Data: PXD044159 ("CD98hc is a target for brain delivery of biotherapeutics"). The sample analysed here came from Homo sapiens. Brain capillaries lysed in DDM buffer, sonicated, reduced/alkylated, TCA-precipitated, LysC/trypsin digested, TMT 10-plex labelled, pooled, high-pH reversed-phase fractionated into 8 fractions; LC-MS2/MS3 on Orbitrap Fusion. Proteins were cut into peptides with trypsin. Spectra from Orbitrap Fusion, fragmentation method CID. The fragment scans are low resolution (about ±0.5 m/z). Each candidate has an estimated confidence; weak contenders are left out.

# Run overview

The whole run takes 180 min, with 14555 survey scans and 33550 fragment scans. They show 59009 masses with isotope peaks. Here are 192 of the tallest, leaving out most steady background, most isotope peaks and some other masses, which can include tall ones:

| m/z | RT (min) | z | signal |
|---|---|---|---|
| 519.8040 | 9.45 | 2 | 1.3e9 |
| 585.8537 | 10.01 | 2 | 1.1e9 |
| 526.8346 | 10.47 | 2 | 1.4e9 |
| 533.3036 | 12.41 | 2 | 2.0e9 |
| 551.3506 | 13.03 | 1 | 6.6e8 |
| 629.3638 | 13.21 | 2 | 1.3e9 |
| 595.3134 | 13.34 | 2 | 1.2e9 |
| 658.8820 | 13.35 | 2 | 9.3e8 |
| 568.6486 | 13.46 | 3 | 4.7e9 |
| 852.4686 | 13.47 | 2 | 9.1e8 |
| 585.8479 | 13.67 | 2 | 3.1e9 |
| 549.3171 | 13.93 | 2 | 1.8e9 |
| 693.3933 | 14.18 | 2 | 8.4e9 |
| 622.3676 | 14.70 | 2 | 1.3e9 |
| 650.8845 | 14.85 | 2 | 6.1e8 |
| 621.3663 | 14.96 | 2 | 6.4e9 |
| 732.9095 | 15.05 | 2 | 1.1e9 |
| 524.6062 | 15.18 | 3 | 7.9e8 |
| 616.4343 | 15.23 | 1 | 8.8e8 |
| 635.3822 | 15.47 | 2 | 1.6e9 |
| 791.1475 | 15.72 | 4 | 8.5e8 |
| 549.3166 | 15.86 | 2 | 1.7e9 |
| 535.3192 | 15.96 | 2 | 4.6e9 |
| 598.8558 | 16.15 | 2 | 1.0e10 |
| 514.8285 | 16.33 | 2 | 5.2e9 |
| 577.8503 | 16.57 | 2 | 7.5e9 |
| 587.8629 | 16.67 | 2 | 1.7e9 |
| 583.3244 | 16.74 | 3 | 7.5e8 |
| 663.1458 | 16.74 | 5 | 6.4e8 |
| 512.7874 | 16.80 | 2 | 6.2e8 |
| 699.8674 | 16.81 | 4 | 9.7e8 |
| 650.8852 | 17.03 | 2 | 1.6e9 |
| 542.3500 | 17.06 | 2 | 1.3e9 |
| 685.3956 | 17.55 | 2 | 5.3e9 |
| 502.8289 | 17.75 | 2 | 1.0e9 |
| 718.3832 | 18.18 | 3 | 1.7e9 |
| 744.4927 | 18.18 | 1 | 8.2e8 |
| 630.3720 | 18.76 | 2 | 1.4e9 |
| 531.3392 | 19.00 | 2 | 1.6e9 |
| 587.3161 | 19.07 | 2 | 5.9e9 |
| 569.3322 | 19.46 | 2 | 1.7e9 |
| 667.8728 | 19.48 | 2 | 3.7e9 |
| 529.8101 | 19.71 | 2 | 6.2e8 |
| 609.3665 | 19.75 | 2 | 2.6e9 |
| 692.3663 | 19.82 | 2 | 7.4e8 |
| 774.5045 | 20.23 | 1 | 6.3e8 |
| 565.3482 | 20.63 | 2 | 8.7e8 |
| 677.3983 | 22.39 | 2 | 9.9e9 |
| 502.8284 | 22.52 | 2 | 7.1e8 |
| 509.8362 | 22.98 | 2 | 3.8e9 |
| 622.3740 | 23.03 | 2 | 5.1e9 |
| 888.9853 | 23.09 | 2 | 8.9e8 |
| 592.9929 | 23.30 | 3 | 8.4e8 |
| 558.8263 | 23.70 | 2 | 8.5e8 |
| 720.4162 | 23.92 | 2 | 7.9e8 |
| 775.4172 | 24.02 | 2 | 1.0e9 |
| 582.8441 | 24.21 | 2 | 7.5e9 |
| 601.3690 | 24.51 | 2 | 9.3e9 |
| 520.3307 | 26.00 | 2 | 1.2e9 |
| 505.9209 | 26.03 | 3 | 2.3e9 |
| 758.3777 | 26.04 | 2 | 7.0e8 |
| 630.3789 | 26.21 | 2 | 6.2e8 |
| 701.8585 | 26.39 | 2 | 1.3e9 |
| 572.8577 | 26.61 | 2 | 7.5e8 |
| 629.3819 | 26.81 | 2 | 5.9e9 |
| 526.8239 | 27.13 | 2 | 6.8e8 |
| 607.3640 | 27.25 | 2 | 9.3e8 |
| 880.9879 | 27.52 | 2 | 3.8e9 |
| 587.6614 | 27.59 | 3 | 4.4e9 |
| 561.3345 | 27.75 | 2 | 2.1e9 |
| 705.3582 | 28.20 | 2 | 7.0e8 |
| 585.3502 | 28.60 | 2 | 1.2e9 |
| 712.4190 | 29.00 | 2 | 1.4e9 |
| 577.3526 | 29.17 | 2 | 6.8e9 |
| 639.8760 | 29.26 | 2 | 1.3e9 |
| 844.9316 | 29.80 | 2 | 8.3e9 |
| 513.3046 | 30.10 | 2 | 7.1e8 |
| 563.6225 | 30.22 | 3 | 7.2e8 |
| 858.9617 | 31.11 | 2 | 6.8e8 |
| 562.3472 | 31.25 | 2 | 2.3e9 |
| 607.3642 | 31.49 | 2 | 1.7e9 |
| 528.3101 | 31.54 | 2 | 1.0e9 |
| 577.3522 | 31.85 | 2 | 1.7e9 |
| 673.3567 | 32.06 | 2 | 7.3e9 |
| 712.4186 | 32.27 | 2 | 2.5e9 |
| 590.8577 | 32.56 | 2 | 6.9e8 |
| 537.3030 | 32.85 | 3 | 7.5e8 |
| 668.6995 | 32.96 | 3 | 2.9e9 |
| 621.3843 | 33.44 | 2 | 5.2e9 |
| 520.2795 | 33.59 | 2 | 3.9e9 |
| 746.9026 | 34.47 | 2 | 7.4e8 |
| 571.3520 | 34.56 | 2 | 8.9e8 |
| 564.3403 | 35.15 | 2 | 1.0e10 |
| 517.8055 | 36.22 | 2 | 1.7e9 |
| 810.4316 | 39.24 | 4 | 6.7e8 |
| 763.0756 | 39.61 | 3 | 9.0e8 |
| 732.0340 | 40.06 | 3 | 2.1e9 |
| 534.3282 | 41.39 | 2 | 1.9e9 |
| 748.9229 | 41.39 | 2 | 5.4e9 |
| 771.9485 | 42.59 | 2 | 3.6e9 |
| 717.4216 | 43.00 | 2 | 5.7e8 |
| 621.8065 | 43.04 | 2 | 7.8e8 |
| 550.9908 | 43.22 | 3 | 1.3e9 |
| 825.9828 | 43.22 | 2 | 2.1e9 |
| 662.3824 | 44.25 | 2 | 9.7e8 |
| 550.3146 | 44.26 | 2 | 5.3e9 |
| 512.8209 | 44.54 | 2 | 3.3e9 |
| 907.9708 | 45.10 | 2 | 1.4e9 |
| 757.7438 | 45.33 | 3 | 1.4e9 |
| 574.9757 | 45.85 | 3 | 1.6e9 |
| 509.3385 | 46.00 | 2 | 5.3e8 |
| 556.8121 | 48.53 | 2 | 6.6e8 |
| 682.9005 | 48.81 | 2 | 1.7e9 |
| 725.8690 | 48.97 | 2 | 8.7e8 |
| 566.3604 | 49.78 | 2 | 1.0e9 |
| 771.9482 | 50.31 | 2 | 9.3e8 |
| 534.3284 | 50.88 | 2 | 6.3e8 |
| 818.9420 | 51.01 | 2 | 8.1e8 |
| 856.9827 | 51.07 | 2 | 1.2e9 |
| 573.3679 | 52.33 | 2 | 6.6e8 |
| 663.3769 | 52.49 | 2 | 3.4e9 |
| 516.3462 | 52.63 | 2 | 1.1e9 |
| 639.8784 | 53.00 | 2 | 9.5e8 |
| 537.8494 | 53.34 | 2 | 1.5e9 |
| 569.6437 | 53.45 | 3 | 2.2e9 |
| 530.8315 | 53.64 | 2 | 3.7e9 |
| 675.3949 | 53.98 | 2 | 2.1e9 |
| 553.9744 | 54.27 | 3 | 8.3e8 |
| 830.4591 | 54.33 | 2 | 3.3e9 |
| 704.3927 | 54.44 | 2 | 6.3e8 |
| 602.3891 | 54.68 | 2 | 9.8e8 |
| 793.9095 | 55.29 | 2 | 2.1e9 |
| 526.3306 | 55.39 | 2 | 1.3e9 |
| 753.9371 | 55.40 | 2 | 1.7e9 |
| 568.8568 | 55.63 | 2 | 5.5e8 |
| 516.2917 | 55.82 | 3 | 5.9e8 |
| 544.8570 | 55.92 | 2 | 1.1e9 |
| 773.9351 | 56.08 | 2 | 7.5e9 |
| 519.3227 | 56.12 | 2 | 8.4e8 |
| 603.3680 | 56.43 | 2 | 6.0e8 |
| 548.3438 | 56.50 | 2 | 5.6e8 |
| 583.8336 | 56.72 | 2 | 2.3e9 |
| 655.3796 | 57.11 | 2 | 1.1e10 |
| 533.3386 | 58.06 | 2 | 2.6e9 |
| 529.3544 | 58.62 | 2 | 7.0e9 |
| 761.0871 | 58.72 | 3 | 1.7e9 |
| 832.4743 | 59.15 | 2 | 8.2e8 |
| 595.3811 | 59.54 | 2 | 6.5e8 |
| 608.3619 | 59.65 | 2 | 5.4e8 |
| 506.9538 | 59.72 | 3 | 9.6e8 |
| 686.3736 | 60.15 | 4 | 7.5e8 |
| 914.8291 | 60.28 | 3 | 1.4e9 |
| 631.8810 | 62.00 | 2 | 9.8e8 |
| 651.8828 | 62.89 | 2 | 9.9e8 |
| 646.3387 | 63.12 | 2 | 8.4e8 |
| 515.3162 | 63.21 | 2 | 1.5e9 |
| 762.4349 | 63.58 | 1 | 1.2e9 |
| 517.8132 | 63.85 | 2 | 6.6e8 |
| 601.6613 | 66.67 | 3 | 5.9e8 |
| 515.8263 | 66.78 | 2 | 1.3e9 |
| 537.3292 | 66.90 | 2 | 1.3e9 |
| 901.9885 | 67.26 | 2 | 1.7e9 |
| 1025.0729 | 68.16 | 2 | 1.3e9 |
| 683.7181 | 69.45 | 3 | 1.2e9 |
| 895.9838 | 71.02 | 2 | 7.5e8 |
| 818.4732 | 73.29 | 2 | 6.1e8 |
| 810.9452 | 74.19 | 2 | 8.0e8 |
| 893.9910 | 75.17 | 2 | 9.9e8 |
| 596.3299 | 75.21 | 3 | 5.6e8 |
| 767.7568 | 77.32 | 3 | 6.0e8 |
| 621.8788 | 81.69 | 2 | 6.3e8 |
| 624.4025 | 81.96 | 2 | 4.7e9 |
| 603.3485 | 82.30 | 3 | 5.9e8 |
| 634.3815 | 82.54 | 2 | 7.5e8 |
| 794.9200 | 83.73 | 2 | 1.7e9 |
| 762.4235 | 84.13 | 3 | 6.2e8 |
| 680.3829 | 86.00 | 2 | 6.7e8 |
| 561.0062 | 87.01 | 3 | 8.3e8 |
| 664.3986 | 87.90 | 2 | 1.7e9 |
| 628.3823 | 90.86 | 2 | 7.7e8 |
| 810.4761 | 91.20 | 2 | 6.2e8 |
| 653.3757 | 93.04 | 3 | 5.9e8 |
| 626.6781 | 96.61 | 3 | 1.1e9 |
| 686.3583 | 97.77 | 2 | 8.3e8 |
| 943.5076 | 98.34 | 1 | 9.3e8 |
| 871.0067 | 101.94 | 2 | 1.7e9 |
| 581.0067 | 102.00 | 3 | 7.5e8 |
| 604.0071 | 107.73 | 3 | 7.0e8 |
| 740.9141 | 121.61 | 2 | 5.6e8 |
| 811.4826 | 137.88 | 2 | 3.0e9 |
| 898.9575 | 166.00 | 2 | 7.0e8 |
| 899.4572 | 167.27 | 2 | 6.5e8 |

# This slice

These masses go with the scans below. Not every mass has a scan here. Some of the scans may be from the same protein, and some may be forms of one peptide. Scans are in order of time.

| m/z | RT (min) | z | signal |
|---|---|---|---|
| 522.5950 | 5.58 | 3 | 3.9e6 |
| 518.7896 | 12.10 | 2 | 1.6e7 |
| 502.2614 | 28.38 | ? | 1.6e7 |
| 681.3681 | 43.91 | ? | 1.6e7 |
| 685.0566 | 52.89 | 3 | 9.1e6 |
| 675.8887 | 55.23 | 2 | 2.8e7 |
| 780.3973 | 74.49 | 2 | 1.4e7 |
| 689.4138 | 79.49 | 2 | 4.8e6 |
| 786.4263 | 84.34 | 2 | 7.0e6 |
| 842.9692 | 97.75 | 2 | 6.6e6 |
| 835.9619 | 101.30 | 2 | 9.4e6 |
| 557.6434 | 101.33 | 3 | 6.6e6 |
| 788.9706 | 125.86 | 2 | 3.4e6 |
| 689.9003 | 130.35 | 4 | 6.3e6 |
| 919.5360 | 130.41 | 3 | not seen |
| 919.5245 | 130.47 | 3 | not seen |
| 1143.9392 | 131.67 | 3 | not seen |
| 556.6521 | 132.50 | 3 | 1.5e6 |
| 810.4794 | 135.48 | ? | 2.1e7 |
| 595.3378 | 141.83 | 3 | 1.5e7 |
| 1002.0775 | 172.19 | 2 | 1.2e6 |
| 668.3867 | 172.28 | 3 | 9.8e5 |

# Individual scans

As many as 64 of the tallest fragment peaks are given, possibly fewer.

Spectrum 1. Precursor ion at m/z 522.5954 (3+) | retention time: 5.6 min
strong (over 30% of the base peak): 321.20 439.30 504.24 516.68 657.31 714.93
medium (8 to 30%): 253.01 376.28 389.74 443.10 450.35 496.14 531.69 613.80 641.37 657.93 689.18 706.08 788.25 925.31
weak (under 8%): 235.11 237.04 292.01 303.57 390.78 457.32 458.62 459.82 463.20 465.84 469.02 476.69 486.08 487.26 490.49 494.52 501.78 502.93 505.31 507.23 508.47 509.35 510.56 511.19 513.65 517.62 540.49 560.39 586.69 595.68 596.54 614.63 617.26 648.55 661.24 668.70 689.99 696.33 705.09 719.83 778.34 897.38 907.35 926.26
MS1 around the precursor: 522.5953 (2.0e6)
Rank 1: HDSGYEVHHQK(+229.16)
How sure: 99%
Close rivals: none
From: Amyloid-beta precursor protein (APP, P05067)
Assigned peaks:
- y9++, 657.31
- parent-H2O+++, 516.68
- y10++, 714.93
- y5++, 439.30
- y2+, 504.24
- y3++, 321.20
- b6+, 689.18
- b2+, 253.01
- y3+, 641.37
- y8++, 613.80
- b8+, 925.31
- y1+, 376.28
- b7+, 788.25
- y4++, 389.74
- b9++, 531.69
- y2+ iso1, 505.31
- y2-NH3+, 487.26
- b10++, 595.68
- b8++, 463.20
- b8+ iso1, 926.26
- b6+ iso1, 689.99
- y4+, 778.34
- b8-H2O+, 907.35

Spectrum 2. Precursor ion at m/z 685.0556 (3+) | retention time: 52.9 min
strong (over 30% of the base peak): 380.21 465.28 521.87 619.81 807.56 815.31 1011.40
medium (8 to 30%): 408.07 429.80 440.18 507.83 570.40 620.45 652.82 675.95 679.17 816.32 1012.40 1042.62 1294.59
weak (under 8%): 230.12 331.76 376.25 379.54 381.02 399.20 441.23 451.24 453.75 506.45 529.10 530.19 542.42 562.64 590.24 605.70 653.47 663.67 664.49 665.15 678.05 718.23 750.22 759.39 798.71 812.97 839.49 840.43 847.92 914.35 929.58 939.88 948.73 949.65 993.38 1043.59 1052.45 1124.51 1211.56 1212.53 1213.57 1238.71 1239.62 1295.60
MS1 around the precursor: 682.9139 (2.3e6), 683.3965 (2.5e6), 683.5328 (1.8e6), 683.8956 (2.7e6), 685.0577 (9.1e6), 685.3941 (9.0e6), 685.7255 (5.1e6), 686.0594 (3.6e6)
Rank 1: (+229.16)-K(+229.16)GDVALPVPYDHQR
How sure: 99%
Close rivals: none
From: Platelet-derived growth factor receptor beta (PDGFRB, P09619)
Assigned peaks:
- b6++, 521.87
- y8+, 1011.40
- b5++, 465.28
- b3++, 380.21
- b8++, 619.81
- y6+, 815.31
- b11++, 807.56
- y3+, 440.18
- b7++, 570.40
- y8+ iso1, 1012.40
- b6+, 1042.62
- parent-H2O+++, 679.17
- b4++, 429.80
- y6+ iso1, 816.32
- y6++, 408.07
- y11+, 1294.59
- b5+, 929.58
- b4-H2O+, 840.43
- b13++, 939.88
- y3+ iso1, 441.23
- b6+ iso1, 1043.59
- b8+, 1238.71
- y11+ iso1, 1295.60
- b3+, 759.39
- y9+, 1124.51
- y5+, 718.23
- y7+, 914.35
- b8+ iso1, 1239.62
- y9++, 562.64

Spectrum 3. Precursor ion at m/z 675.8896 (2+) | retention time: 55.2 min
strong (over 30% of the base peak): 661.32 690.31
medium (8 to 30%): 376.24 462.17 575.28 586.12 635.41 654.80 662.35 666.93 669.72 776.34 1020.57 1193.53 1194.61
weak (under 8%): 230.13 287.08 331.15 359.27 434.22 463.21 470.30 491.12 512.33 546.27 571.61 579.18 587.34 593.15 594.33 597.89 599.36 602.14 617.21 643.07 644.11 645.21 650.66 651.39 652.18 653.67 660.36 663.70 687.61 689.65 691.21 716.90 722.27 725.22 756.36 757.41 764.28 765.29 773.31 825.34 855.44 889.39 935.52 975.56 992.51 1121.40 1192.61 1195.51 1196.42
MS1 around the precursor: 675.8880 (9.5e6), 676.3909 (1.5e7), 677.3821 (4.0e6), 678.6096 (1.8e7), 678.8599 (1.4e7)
Rank 1: (+229.16)-TMIDPTSK(+229.16)
How sure: 99%
Close rivals: none
From: Beta-parvin (PARVB, Q9HBI1)
Assigned peaks:
- y4+, 661.32
- b4+, 690.31
- parent-H2O++, 666.93
- y4+ iso1, 662.35
- y5+, 776.34
- b3+, 575.28
- b2+, 462.17
- y7+, 1020.57
- y1+, 376.24
- b4+ iso1, 691.21
- y6+, 889.39
- y2+, 463.21
- b1+, 331.15
- b7+, 975.56
- y1-NH3+, 359.27
- y3-H2O+, 546.27
- a2+, 434.22

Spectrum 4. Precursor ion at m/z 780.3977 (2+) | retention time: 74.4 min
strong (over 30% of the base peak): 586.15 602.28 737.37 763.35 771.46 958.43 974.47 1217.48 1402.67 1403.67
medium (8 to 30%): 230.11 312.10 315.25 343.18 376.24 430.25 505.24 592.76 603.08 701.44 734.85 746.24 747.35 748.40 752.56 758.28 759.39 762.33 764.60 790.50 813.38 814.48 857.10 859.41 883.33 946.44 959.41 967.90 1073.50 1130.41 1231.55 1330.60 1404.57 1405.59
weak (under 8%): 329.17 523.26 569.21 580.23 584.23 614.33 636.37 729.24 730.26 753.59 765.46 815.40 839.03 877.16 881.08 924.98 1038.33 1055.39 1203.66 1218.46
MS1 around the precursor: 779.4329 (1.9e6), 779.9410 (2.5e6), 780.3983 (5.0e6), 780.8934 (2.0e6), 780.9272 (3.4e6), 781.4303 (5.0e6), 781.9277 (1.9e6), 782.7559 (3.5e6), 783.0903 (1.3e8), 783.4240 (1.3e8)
Rank 1: (+229.16)-LSGDVLC(+57.02)PC(+57.02)PGR
How sure: 99%
Close rivals: none
From: C-type lectin domain family 14 member A (CLEC14A, Q86T13)
Assigned peaks:
- b4+, 602.28
- y8+, 958.43
- y11+, 1217.48
- b7+, 974.47
- parent-H2O++, 771.46
- y5+, 586.15
- b9+, 1231.55
- b6+, 814.48
- b5+, 701.44
- y6+, 746.24
- y7+, 859.41
- b1+, 343.18
- y10+, 1130.41
- a1+, 315.25
- b2+, 430.25
- a7+, 946.44
- y6+ iso1, 747.35
- y8+ iso1, 959.41
- y3-NH3+, 312.10
- y9+, 1073.50
- b4+ iso1, 603.08
- b6+ iso1, 815.40
- b4-H2O+, 584.23
- y5-NH3+, 569.21
- y11+ iso1, 1218.46
- y9-H2O+, 1055.39
- y3+, 329.17
- y6-NH3+, 729.24

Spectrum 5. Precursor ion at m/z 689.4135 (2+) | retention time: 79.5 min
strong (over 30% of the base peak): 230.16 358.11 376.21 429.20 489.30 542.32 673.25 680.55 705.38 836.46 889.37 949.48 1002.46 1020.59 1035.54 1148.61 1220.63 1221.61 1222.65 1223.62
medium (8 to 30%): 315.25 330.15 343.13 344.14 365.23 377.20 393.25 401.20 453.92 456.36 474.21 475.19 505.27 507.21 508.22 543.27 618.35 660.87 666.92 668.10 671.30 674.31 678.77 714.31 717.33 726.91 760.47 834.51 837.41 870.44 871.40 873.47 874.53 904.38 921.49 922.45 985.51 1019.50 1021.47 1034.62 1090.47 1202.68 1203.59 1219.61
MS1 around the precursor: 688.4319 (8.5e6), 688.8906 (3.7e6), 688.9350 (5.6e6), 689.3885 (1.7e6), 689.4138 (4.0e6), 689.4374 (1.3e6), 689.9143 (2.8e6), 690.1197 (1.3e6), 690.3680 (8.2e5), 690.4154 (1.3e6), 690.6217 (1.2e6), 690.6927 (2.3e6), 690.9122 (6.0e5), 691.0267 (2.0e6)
Rank 1: (+229.16)-QALMSELK(+229.16)
How sure: 99%
Close rivals: none
From: Platelet-derived growth factor receptor beta (PDGFRB, P09619) (or a close relative)
Assigned peaks:
- parent-H2O++, 680.55
- y7+, 1020.59
- b3+, 542.32
- y5+, 836.46
- y4+, 705.38
- b6+, 889.37
- y2+, 489.30
- y6+, 949.48
- y1+, 376.21
- b2+, 429.20
- b1+, 358.11
- b4+, 673.25
- b7+, 1002.46
- b6-H2O+, 871.40
- a1+, 330.15
- b7-NH3+, 985.51
- y5+ iso1, 837.41
- y3+, 618.35
- b4+ iso1, 674.31
- y7+ iso1, 1021.47
- a2+, 401.20
- y1+ iso1, 377.20
- b5+, 760.47
- b3+ iso1, 543.27

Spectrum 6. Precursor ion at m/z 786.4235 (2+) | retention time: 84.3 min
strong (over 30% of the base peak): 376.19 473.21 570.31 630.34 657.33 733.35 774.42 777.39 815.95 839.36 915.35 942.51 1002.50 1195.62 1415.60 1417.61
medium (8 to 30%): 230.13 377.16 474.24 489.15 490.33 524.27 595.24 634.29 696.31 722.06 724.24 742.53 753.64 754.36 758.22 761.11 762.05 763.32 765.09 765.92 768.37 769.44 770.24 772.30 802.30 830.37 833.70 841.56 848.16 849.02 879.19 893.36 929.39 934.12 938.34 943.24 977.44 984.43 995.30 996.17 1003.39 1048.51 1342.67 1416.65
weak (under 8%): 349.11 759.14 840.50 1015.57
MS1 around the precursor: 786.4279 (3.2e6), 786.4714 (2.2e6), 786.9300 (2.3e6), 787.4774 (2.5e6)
Rank 1: (+229.16)-FFAEDVGSNK(+229.16)
How sure: 99%
Close rivals: none
From: Amyloid-beta precursor protein (APP, P05067)
Assigned peaks:
- b5+, 839.36
- y5+, 733.35
- y1+, 376.19
- y9+, 1195.62
- parent-H2O++, 777.39
- y2-NH3+, 473.21
- y4+, 634.29
- b6+, 938.34
- b2+, 524.27
- b4+, 724.24
- y8+, 1048.51
- b1+, 377.16
- b3+, 595.24
- y7+, 977.44
- y2-NH3+ iso1, 474.24
- y6-H2O+, 830.37
- y2+, 490.33
- y7++, 489.15
- a4+, 696.31
- b7+, 995.30
- a1+, 349.11
- b5+ iso1, 840.50

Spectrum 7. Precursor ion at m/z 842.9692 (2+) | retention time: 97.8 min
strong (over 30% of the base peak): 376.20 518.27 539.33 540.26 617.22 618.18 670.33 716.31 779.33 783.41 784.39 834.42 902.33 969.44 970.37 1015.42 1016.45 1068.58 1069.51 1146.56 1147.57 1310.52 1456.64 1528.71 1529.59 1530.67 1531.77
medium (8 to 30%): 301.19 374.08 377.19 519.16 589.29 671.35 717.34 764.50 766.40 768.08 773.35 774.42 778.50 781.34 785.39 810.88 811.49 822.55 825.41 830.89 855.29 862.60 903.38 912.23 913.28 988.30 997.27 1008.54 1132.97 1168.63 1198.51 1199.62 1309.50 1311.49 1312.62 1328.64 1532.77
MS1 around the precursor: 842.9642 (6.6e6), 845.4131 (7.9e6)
Rank 1: (+229.16)-GSGSVVGELMYK(+229.16)
How sure: 99%
Close rivals: none
From: Electrogenic aspartate/glutamate antiporter SLC25A12, mitochondrial (SLC25A12, O75746)
Assigned peaks:
- b5+, 617.22
- y6+, 969.44
- b6+, 716.31
- y1+, 376.20
- y3+, 670.33
- y2+, 539.33
- y4+, 783.41
- b8+, 902.33
- b4+, 518.27
- b10+, 1146.56
- y7+, 1068.58
- b9+, 1015.42
- b8+ iso1, 903.38
- b6+ iso1, 717.34
- y3+ iso1, 671.35
- a5+, 589.29
- y4-NH3+, 766.40
- y1+ iso1, 377.19
- b7+, 773.35
- b11+, 1309.50
- b4+ iso1, 519.16
- b2+, 374.08

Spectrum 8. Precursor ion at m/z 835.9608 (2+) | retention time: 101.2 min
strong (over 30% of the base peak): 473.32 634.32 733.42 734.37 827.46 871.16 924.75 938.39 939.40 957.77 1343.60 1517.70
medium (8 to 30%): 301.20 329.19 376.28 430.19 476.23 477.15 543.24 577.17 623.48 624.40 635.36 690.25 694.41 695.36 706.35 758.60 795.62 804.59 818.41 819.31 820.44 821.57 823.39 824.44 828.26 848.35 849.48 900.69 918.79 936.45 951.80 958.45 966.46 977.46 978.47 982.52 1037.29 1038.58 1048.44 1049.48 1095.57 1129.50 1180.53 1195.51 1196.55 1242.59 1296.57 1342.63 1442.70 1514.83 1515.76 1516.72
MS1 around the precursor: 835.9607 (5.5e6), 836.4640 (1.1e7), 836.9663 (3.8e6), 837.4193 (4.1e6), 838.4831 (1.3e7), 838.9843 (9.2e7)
Relative to scan 6, this peptide measures about 99.07 Da heavier. The peaks in common include scan 6's y1+, y4+, y5+, y7+, y8+ and y9+. Shifted by that mass: that scan's b1+ to 476.23 (b2+ here), b2+ to 623.48 (b3+ here), b3+ to 694.41 (b4+ here), b4+ to 823.39 (b5+ here), b5+ to 938.39 (b6+ here).
Rank 1: (+229.16)-VFFAEDVGSNK(+229.16)
How sure: 99%
Close rivals: none
From: Amyloid-beta precursor protein (APP, P05067)
Assigned peaks:
- y5+, 733.42
- b6+, 938.39
- y4+, 634.32
- b5+, 823.39
- b3+, 623.48
- y1+, 376.28
- b1+, 329.19
- y9+, 1195.51
- y6+, 848.35
- y10+, 1342.63
- y8+, 1048.44
- b4+, 694.41
- b2+, 476.23
- y7+, 977.46
- y3+, 577.17
- a1+, 301.20
- b3+ iso1, 624.40

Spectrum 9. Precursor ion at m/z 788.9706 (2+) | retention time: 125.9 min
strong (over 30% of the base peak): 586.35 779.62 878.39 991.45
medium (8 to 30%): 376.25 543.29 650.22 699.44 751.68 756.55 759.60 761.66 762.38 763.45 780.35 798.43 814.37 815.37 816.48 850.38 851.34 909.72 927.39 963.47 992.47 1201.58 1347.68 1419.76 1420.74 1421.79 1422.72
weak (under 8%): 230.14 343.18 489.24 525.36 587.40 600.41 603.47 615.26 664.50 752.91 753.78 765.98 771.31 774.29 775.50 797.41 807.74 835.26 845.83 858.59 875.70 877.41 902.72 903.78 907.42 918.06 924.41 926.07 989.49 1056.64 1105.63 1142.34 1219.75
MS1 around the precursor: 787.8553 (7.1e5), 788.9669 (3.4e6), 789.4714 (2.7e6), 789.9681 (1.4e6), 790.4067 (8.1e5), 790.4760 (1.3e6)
Rank 1: (+229.16)-GSFEEVLPLK(+229.16)
How sure: 99%
Close rivals: none
From: Ras-related and estrogen-regulated growth inhibitor (RERG, Q96A58)
Assigned peaks:
- y3+, 586.35
- b7+, 991.45
- b6+, 878.39
- parent-H2O++, 779.62
- y4+, 699.44
- y1+, 376.25
- b4+, 650.22
- b9+, 1201.58
- b7+ iso1, 992.47
- y5+, 798.43
- a6+, 850.38
- a7+, 963.47
- y7+, 1056.64
- y2+, 489.24
- y3+ iso1, 587.40

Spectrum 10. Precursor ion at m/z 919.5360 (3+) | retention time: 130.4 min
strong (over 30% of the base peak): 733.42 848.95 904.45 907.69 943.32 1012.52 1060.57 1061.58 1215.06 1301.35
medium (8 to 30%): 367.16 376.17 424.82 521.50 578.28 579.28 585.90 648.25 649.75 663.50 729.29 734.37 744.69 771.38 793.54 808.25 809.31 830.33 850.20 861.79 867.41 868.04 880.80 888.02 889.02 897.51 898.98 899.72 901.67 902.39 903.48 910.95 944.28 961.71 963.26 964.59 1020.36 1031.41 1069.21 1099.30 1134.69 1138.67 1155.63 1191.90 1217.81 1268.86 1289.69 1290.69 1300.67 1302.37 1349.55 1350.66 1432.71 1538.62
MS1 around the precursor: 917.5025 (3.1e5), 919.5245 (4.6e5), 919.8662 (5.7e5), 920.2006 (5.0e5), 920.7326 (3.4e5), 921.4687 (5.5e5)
Rank 1: (+229.16)-VTEGLVDVILYHQPDDK(+229.16)K(+229.16)
How sure: 99%
Close rivals: none
From: Heterogeneous nuclear ribonucleoprotein R (HNRNPR, O43390)
Assigned peaks:
- b13++, 848.95
- y5+, 1060.57
- y17++, 1215.06
- y11++, 907.69
- b16++, 1012.52
- y2+, 733.42
- b7+, 943.32
- y5+ iso1, 1061.58
- y2++, 367.16
- y7++, 663.50
- y1+, 376.17
- y3++, 424.82
- b5+, 729.29
- b10+, 1268.86
- b9+, 1155.63
- b9++, 578.28
- b7+ iso1, 944.28
- b14++, 897.51

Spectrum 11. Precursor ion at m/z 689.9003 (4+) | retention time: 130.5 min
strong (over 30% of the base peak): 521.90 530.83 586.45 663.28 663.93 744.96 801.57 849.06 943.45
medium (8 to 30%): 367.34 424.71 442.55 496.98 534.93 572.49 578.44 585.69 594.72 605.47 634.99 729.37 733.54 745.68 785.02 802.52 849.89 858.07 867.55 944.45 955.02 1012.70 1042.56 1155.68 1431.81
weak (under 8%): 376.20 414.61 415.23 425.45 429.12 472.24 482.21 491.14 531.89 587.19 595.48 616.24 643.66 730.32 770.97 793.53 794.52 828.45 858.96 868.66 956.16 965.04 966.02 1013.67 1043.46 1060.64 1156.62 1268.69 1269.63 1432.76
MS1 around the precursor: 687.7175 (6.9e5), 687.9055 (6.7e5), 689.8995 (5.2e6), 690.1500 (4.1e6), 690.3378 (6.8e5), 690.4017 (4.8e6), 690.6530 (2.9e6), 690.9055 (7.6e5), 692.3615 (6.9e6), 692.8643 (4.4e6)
Same neutral mass as scan 10, at another charge and at about the same time. The peaks in common include that scan's b13++, b16++, y1+, y2+, y2++, y3++, y5+ and y7++.
Rank 1: (+229.16)-VTEGLVDVILYHQPDDK(+229.16)K(+229.16)
How sure: 99%
Close rivals: none
From: Heterogeneous nuclear ribonucleoprotein R (HNRNPR, O43390)
Assigned peaks:
- y5++, 530.83
- y7++, 663.28
- y8++, 744.96
- b13++, 849.06
- y9++, 801.57
- b8++, 521.90
- b7+, 943.45
- y11+++, 605.47
- b9++, 578.44
- y2++, 367.34
- y3++, 424.71
- b5+, 729.37
- y10++, 858.07
- y6++, 594.72
- b8+, 1042.56
- b12++, 785.02
- b7+ iso1, 944.45
- b15++, 955.02
- b16++, 1012.70
- y10+++, 572.49
- b9+, 1155.68
- y9+++, 534.93
- b11+, 1431.81
- b10++, 634.99
- y2+, 733.54
- y5+, 1060.64
- b10+, 1268.69
- b8+ iso1, 1043.46
- b6+, 828.45
- y12++, 965.04
- b4+, 616.24
- b5+ iso1, 730.32
- y1+, 376.20
- b9+ iso1, 1156.62
- y4++, 482.21
- b10+ iso1, 1269.63
- b11+ iso1, 1432.76

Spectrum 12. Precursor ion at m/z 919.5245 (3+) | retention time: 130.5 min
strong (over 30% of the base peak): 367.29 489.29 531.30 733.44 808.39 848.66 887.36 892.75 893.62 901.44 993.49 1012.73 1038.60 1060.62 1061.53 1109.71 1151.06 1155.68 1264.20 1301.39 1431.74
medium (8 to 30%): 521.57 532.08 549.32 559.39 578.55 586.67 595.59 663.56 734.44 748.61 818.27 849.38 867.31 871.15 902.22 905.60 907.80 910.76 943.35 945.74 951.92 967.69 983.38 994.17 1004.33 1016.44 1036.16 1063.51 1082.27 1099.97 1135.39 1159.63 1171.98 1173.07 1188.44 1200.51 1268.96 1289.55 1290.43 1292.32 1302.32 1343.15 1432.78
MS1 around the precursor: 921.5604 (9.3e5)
Same neutral mass as scan 11, at another charge and at about the same time. The peaks in common include scan 11's b9+, b9++, b11+, b16++, y2+, y2++, y5+ and y7++.
Rank 1: (+229.16)-VTEGLVDVILYHQPDDK(+229.16)K(+229.16)
How sure: 90%
Close rivals: none
From: Heterogeneous nuclear ribonucleoprotein R (HNRNPR, O43390)
Assigned peaks:
- y5+, 1060.62
- y5+ iso1, 1061.53
- y2+, 733.44
- a3+, 531.30
- b11+, 1431.74
- b9+, 1155.68
- y3+, 848.66
- b16++, 1012.73
- y2++, 367.29
- y11++, 907.80
- y2+ iso1, 734.44
- b3+, 559.39
- b9++, 578.55
- y6+, 1188.44
- b7+, 943.35
- y7++, 663.56
- b11+ iso1, 1432.78
- y15++, 1099.97

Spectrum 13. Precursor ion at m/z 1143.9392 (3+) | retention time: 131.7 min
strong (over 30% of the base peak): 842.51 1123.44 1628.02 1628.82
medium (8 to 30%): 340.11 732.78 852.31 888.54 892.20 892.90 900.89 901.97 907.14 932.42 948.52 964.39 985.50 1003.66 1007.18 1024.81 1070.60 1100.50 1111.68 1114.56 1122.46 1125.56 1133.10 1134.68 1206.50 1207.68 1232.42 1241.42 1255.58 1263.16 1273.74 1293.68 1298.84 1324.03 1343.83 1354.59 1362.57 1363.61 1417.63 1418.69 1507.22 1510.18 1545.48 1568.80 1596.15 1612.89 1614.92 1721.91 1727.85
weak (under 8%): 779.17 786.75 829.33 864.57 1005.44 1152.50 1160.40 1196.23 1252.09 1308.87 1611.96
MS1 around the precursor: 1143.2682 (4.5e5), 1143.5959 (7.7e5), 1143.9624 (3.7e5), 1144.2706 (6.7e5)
Rank 1: no confident match

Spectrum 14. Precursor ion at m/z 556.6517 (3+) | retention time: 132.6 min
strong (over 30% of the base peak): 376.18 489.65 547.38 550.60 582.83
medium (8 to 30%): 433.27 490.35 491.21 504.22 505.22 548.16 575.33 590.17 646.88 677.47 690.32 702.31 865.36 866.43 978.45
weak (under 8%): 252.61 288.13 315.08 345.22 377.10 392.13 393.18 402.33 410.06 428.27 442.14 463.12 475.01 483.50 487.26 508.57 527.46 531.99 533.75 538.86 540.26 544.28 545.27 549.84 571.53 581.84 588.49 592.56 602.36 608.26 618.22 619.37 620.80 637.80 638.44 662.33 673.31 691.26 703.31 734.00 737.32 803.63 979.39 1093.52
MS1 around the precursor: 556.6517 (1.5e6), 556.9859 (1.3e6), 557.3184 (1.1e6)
Rank 1: (+229.16)-DPLFYLDAQK(+229.16)
How sure: 99%
Close rivals: none
From: Long-chain fatty acid transport protein 4 (SLC27A4, Q6P1M0)
Assigned peaks:
- b8++, 582.83
- y1+, 376.18
- b7++, 547.38
- b6++, 489.65
- parent-H2O+++, 550.60
- b5+, 865.36
- y2+, 504.22
- b4+, 702.31
- b5++, 433.27
- y4+, 690.32
- b9++, 646.88
- y3+, 575.33
- b5+ iso1, 866.43
- y2+ iso1, 505.22
- b6+, 978.45
- y5++, 402.33
- y4-NH3+, 673.31
- b1+, 345.22
- b4+ iso1, 703.31
- y1+ iso1, 377.10
- b6+ iso1, 979.39
- y2-NH3+, 487.26
- y4+ iso1, 691.26
- y3++, 288.13
- y2++, 252.61
- y9++, 662.33
- b2+, 442.14
- b7+, 1093.52

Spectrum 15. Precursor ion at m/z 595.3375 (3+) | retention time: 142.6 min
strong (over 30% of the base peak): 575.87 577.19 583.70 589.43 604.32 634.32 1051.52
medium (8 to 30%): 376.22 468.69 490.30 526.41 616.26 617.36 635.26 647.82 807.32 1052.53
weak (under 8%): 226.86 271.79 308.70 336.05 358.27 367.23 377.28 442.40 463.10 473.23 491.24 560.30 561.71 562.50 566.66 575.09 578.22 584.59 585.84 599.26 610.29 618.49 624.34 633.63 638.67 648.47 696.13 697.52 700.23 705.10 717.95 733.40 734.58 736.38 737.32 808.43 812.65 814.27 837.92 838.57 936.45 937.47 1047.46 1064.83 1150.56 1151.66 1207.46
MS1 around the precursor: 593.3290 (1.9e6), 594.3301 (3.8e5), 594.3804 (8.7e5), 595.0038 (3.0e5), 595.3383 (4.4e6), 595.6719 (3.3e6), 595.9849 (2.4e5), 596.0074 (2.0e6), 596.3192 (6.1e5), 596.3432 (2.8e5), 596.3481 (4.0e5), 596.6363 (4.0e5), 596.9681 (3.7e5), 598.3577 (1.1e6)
Compared with scan 8, the neutral mass is about 113.08 Da heavier. Recurring here: that scan's y1+, y3+, y4+ and y5+. Moved by the same mass: scan 8's b3+ to 736.38 (b4+ here), b4+ to 807.32 (b5+ here), b5+ to 936.45 (b6+ here), b6+ to 1051.52 (b7+ here).
Rank 1: (+229.16)-LVFFAEDVGSNK(+229.16)
How sure: 99%
Close rivals: none
From: Amyloid-beta precursor protein (APP, P05067)
Assigned peaks:
- b8++, 575.87
- y4+, 634.32
- b9++, 604.32
- y3+, 577.19
- b7+, 1051.52
- b10++, 647.82
- b7++, 526.41
- y1+, 376.22
- y2+, 490.30
- y4-H2O+, 616.26
- y4+ iso1, 635.26
- b7+ iso1, 1052.53
- b6++, 468.69
- b5+, 807.32
- b4+, 736.38
- y3+ iso1, 578.22
- b6+, 936.45
- y2-NH3+, 473.23
- b8+, 1150.56
- b8+ iso1, 1151.66
- b5+ iso1, 808.43
- y3-NH3+, 560.30
- y2+ iso1, 491.24
- b4+ iso1, 737.32
- y5+, 733.40
- b9+, 1207.46
- y1+ iso1, 377.28
- y5++, 367.23
- b6+ iso1, 937.47

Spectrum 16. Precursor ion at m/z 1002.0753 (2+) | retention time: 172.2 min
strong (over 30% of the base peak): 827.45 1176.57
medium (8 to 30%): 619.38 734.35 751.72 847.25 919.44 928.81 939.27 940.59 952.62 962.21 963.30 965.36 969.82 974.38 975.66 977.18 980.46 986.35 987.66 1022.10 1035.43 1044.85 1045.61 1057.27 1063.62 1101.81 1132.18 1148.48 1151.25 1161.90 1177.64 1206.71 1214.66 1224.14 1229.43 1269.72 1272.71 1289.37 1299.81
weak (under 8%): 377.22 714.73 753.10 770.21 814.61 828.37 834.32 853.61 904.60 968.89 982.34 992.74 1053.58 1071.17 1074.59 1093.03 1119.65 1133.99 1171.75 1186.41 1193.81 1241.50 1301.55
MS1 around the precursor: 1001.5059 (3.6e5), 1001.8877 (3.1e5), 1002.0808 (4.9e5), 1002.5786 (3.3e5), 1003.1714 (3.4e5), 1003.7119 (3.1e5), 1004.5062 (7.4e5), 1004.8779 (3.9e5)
Rank 1: (+229.16)-FLEDESLLPPLGSK(+229.16)
How sure: 90%
Close rivals: none
From: Phospholipase D2 (PLD2, O14939)
Assigned peaks:
- b8+, 1176.57
- y6+, 827.45
- b4+, 734.35
- y10+, 1269.72
- y7+, 940.59
- b7+, 1063.62
- b8+ iso1, 1177.64
- b3+, 619.38
- y6+ iso1, 828.37
- y8+, 1053.58
- b1+, 377.22

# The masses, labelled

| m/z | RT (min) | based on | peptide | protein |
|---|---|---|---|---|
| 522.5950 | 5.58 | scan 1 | HDSGYEVHHQK(+229.16) | APP |
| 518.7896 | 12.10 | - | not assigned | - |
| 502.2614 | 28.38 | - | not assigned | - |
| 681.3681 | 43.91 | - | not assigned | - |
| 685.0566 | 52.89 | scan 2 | (+229.16)-K(+229.16)GDVALPVPYDHQR | PDGFRB |
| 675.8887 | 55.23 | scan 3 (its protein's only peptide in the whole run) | (+229.16)-TMIDPTSK(+229.16) | PARVB (rests on one peptide) |
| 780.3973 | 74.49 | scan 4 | (+229.16)-LSGDVLC(+57.02)PC(+57.02)PGR | CLEC14A |
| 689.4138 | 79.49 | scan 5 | (+229.16)-QALMSELK(+229.16) | PDGFRB (or a close relative) |
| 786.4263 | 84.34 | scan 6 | (+229.16)-FFAEDVGSNK(+229.16) | APP |
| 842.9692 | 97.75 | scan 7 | (+229.16)-GSGSVVGELMYK(+229.16) | SLC25A12 |
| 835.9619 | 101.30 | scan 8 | (+229.16)-VFFAEDVGSNK(+229.16) | APP |
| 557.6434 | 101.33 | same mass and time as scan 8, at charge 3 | (+229.16)-VFFAEDVGSNK(+229.16) | APP |
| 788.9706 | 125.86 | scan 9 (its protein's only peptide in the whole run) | (+229.16)-GSFEEVLPLK(+229.16) | RERG (rests on one peptide) |
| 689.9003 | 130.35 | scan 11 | (+229.16)-VTEGLVDVILYHQPDDK(+229.16)K(+229.16) | HNRNPR |
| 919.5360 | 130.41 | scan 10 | (+229.16)-VTEGLVDVILYHQPDDK(+229.16)K(+229.16) | HNRNPR |
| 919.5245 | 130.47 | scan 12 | (+229.16)-VTEGLVDVILYHQPDDK(+229.16)K(+229.16) | HNRNPR |
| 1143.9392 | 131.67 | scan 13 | not assigned | - |
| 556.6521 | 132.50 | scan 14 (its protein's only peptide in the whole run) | (+229.16)-DPLFYLDAQK(+229.16) | SLC27A4 (rests on one peptide) |
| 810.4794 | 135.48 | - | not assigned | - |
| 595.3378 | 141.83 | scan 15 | (+229.16)-LVFFAEDVGSNK(+229.16) | APP |
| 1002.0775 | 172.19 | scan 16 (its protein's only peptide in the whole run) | (+229.16)-FLEDESLLPPLGSK(+229.16) | PLD2 (rests on one peptide) |
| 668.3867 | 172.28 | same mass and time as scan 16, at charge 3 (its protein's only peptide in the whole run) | (+229.16)-FLEDESLLPPLGSK(+229.16) | PLD2 (rests on one peptide) |

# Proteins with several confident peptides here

- Scans 1, 6, 8 and 15: 4 peptides of Amyloid-beta precursor protein (APP, P05067). These scans cover residues 677-699 of its 770 residues.
- Scans 2 and 5: 2 peptides of Platelet-derived growth factor receptor beta (PDGFRB, P09619). These scans cover residues 164-177 and 646-653 of its 1106 residues. 1 of the peptides could also come from a close relative.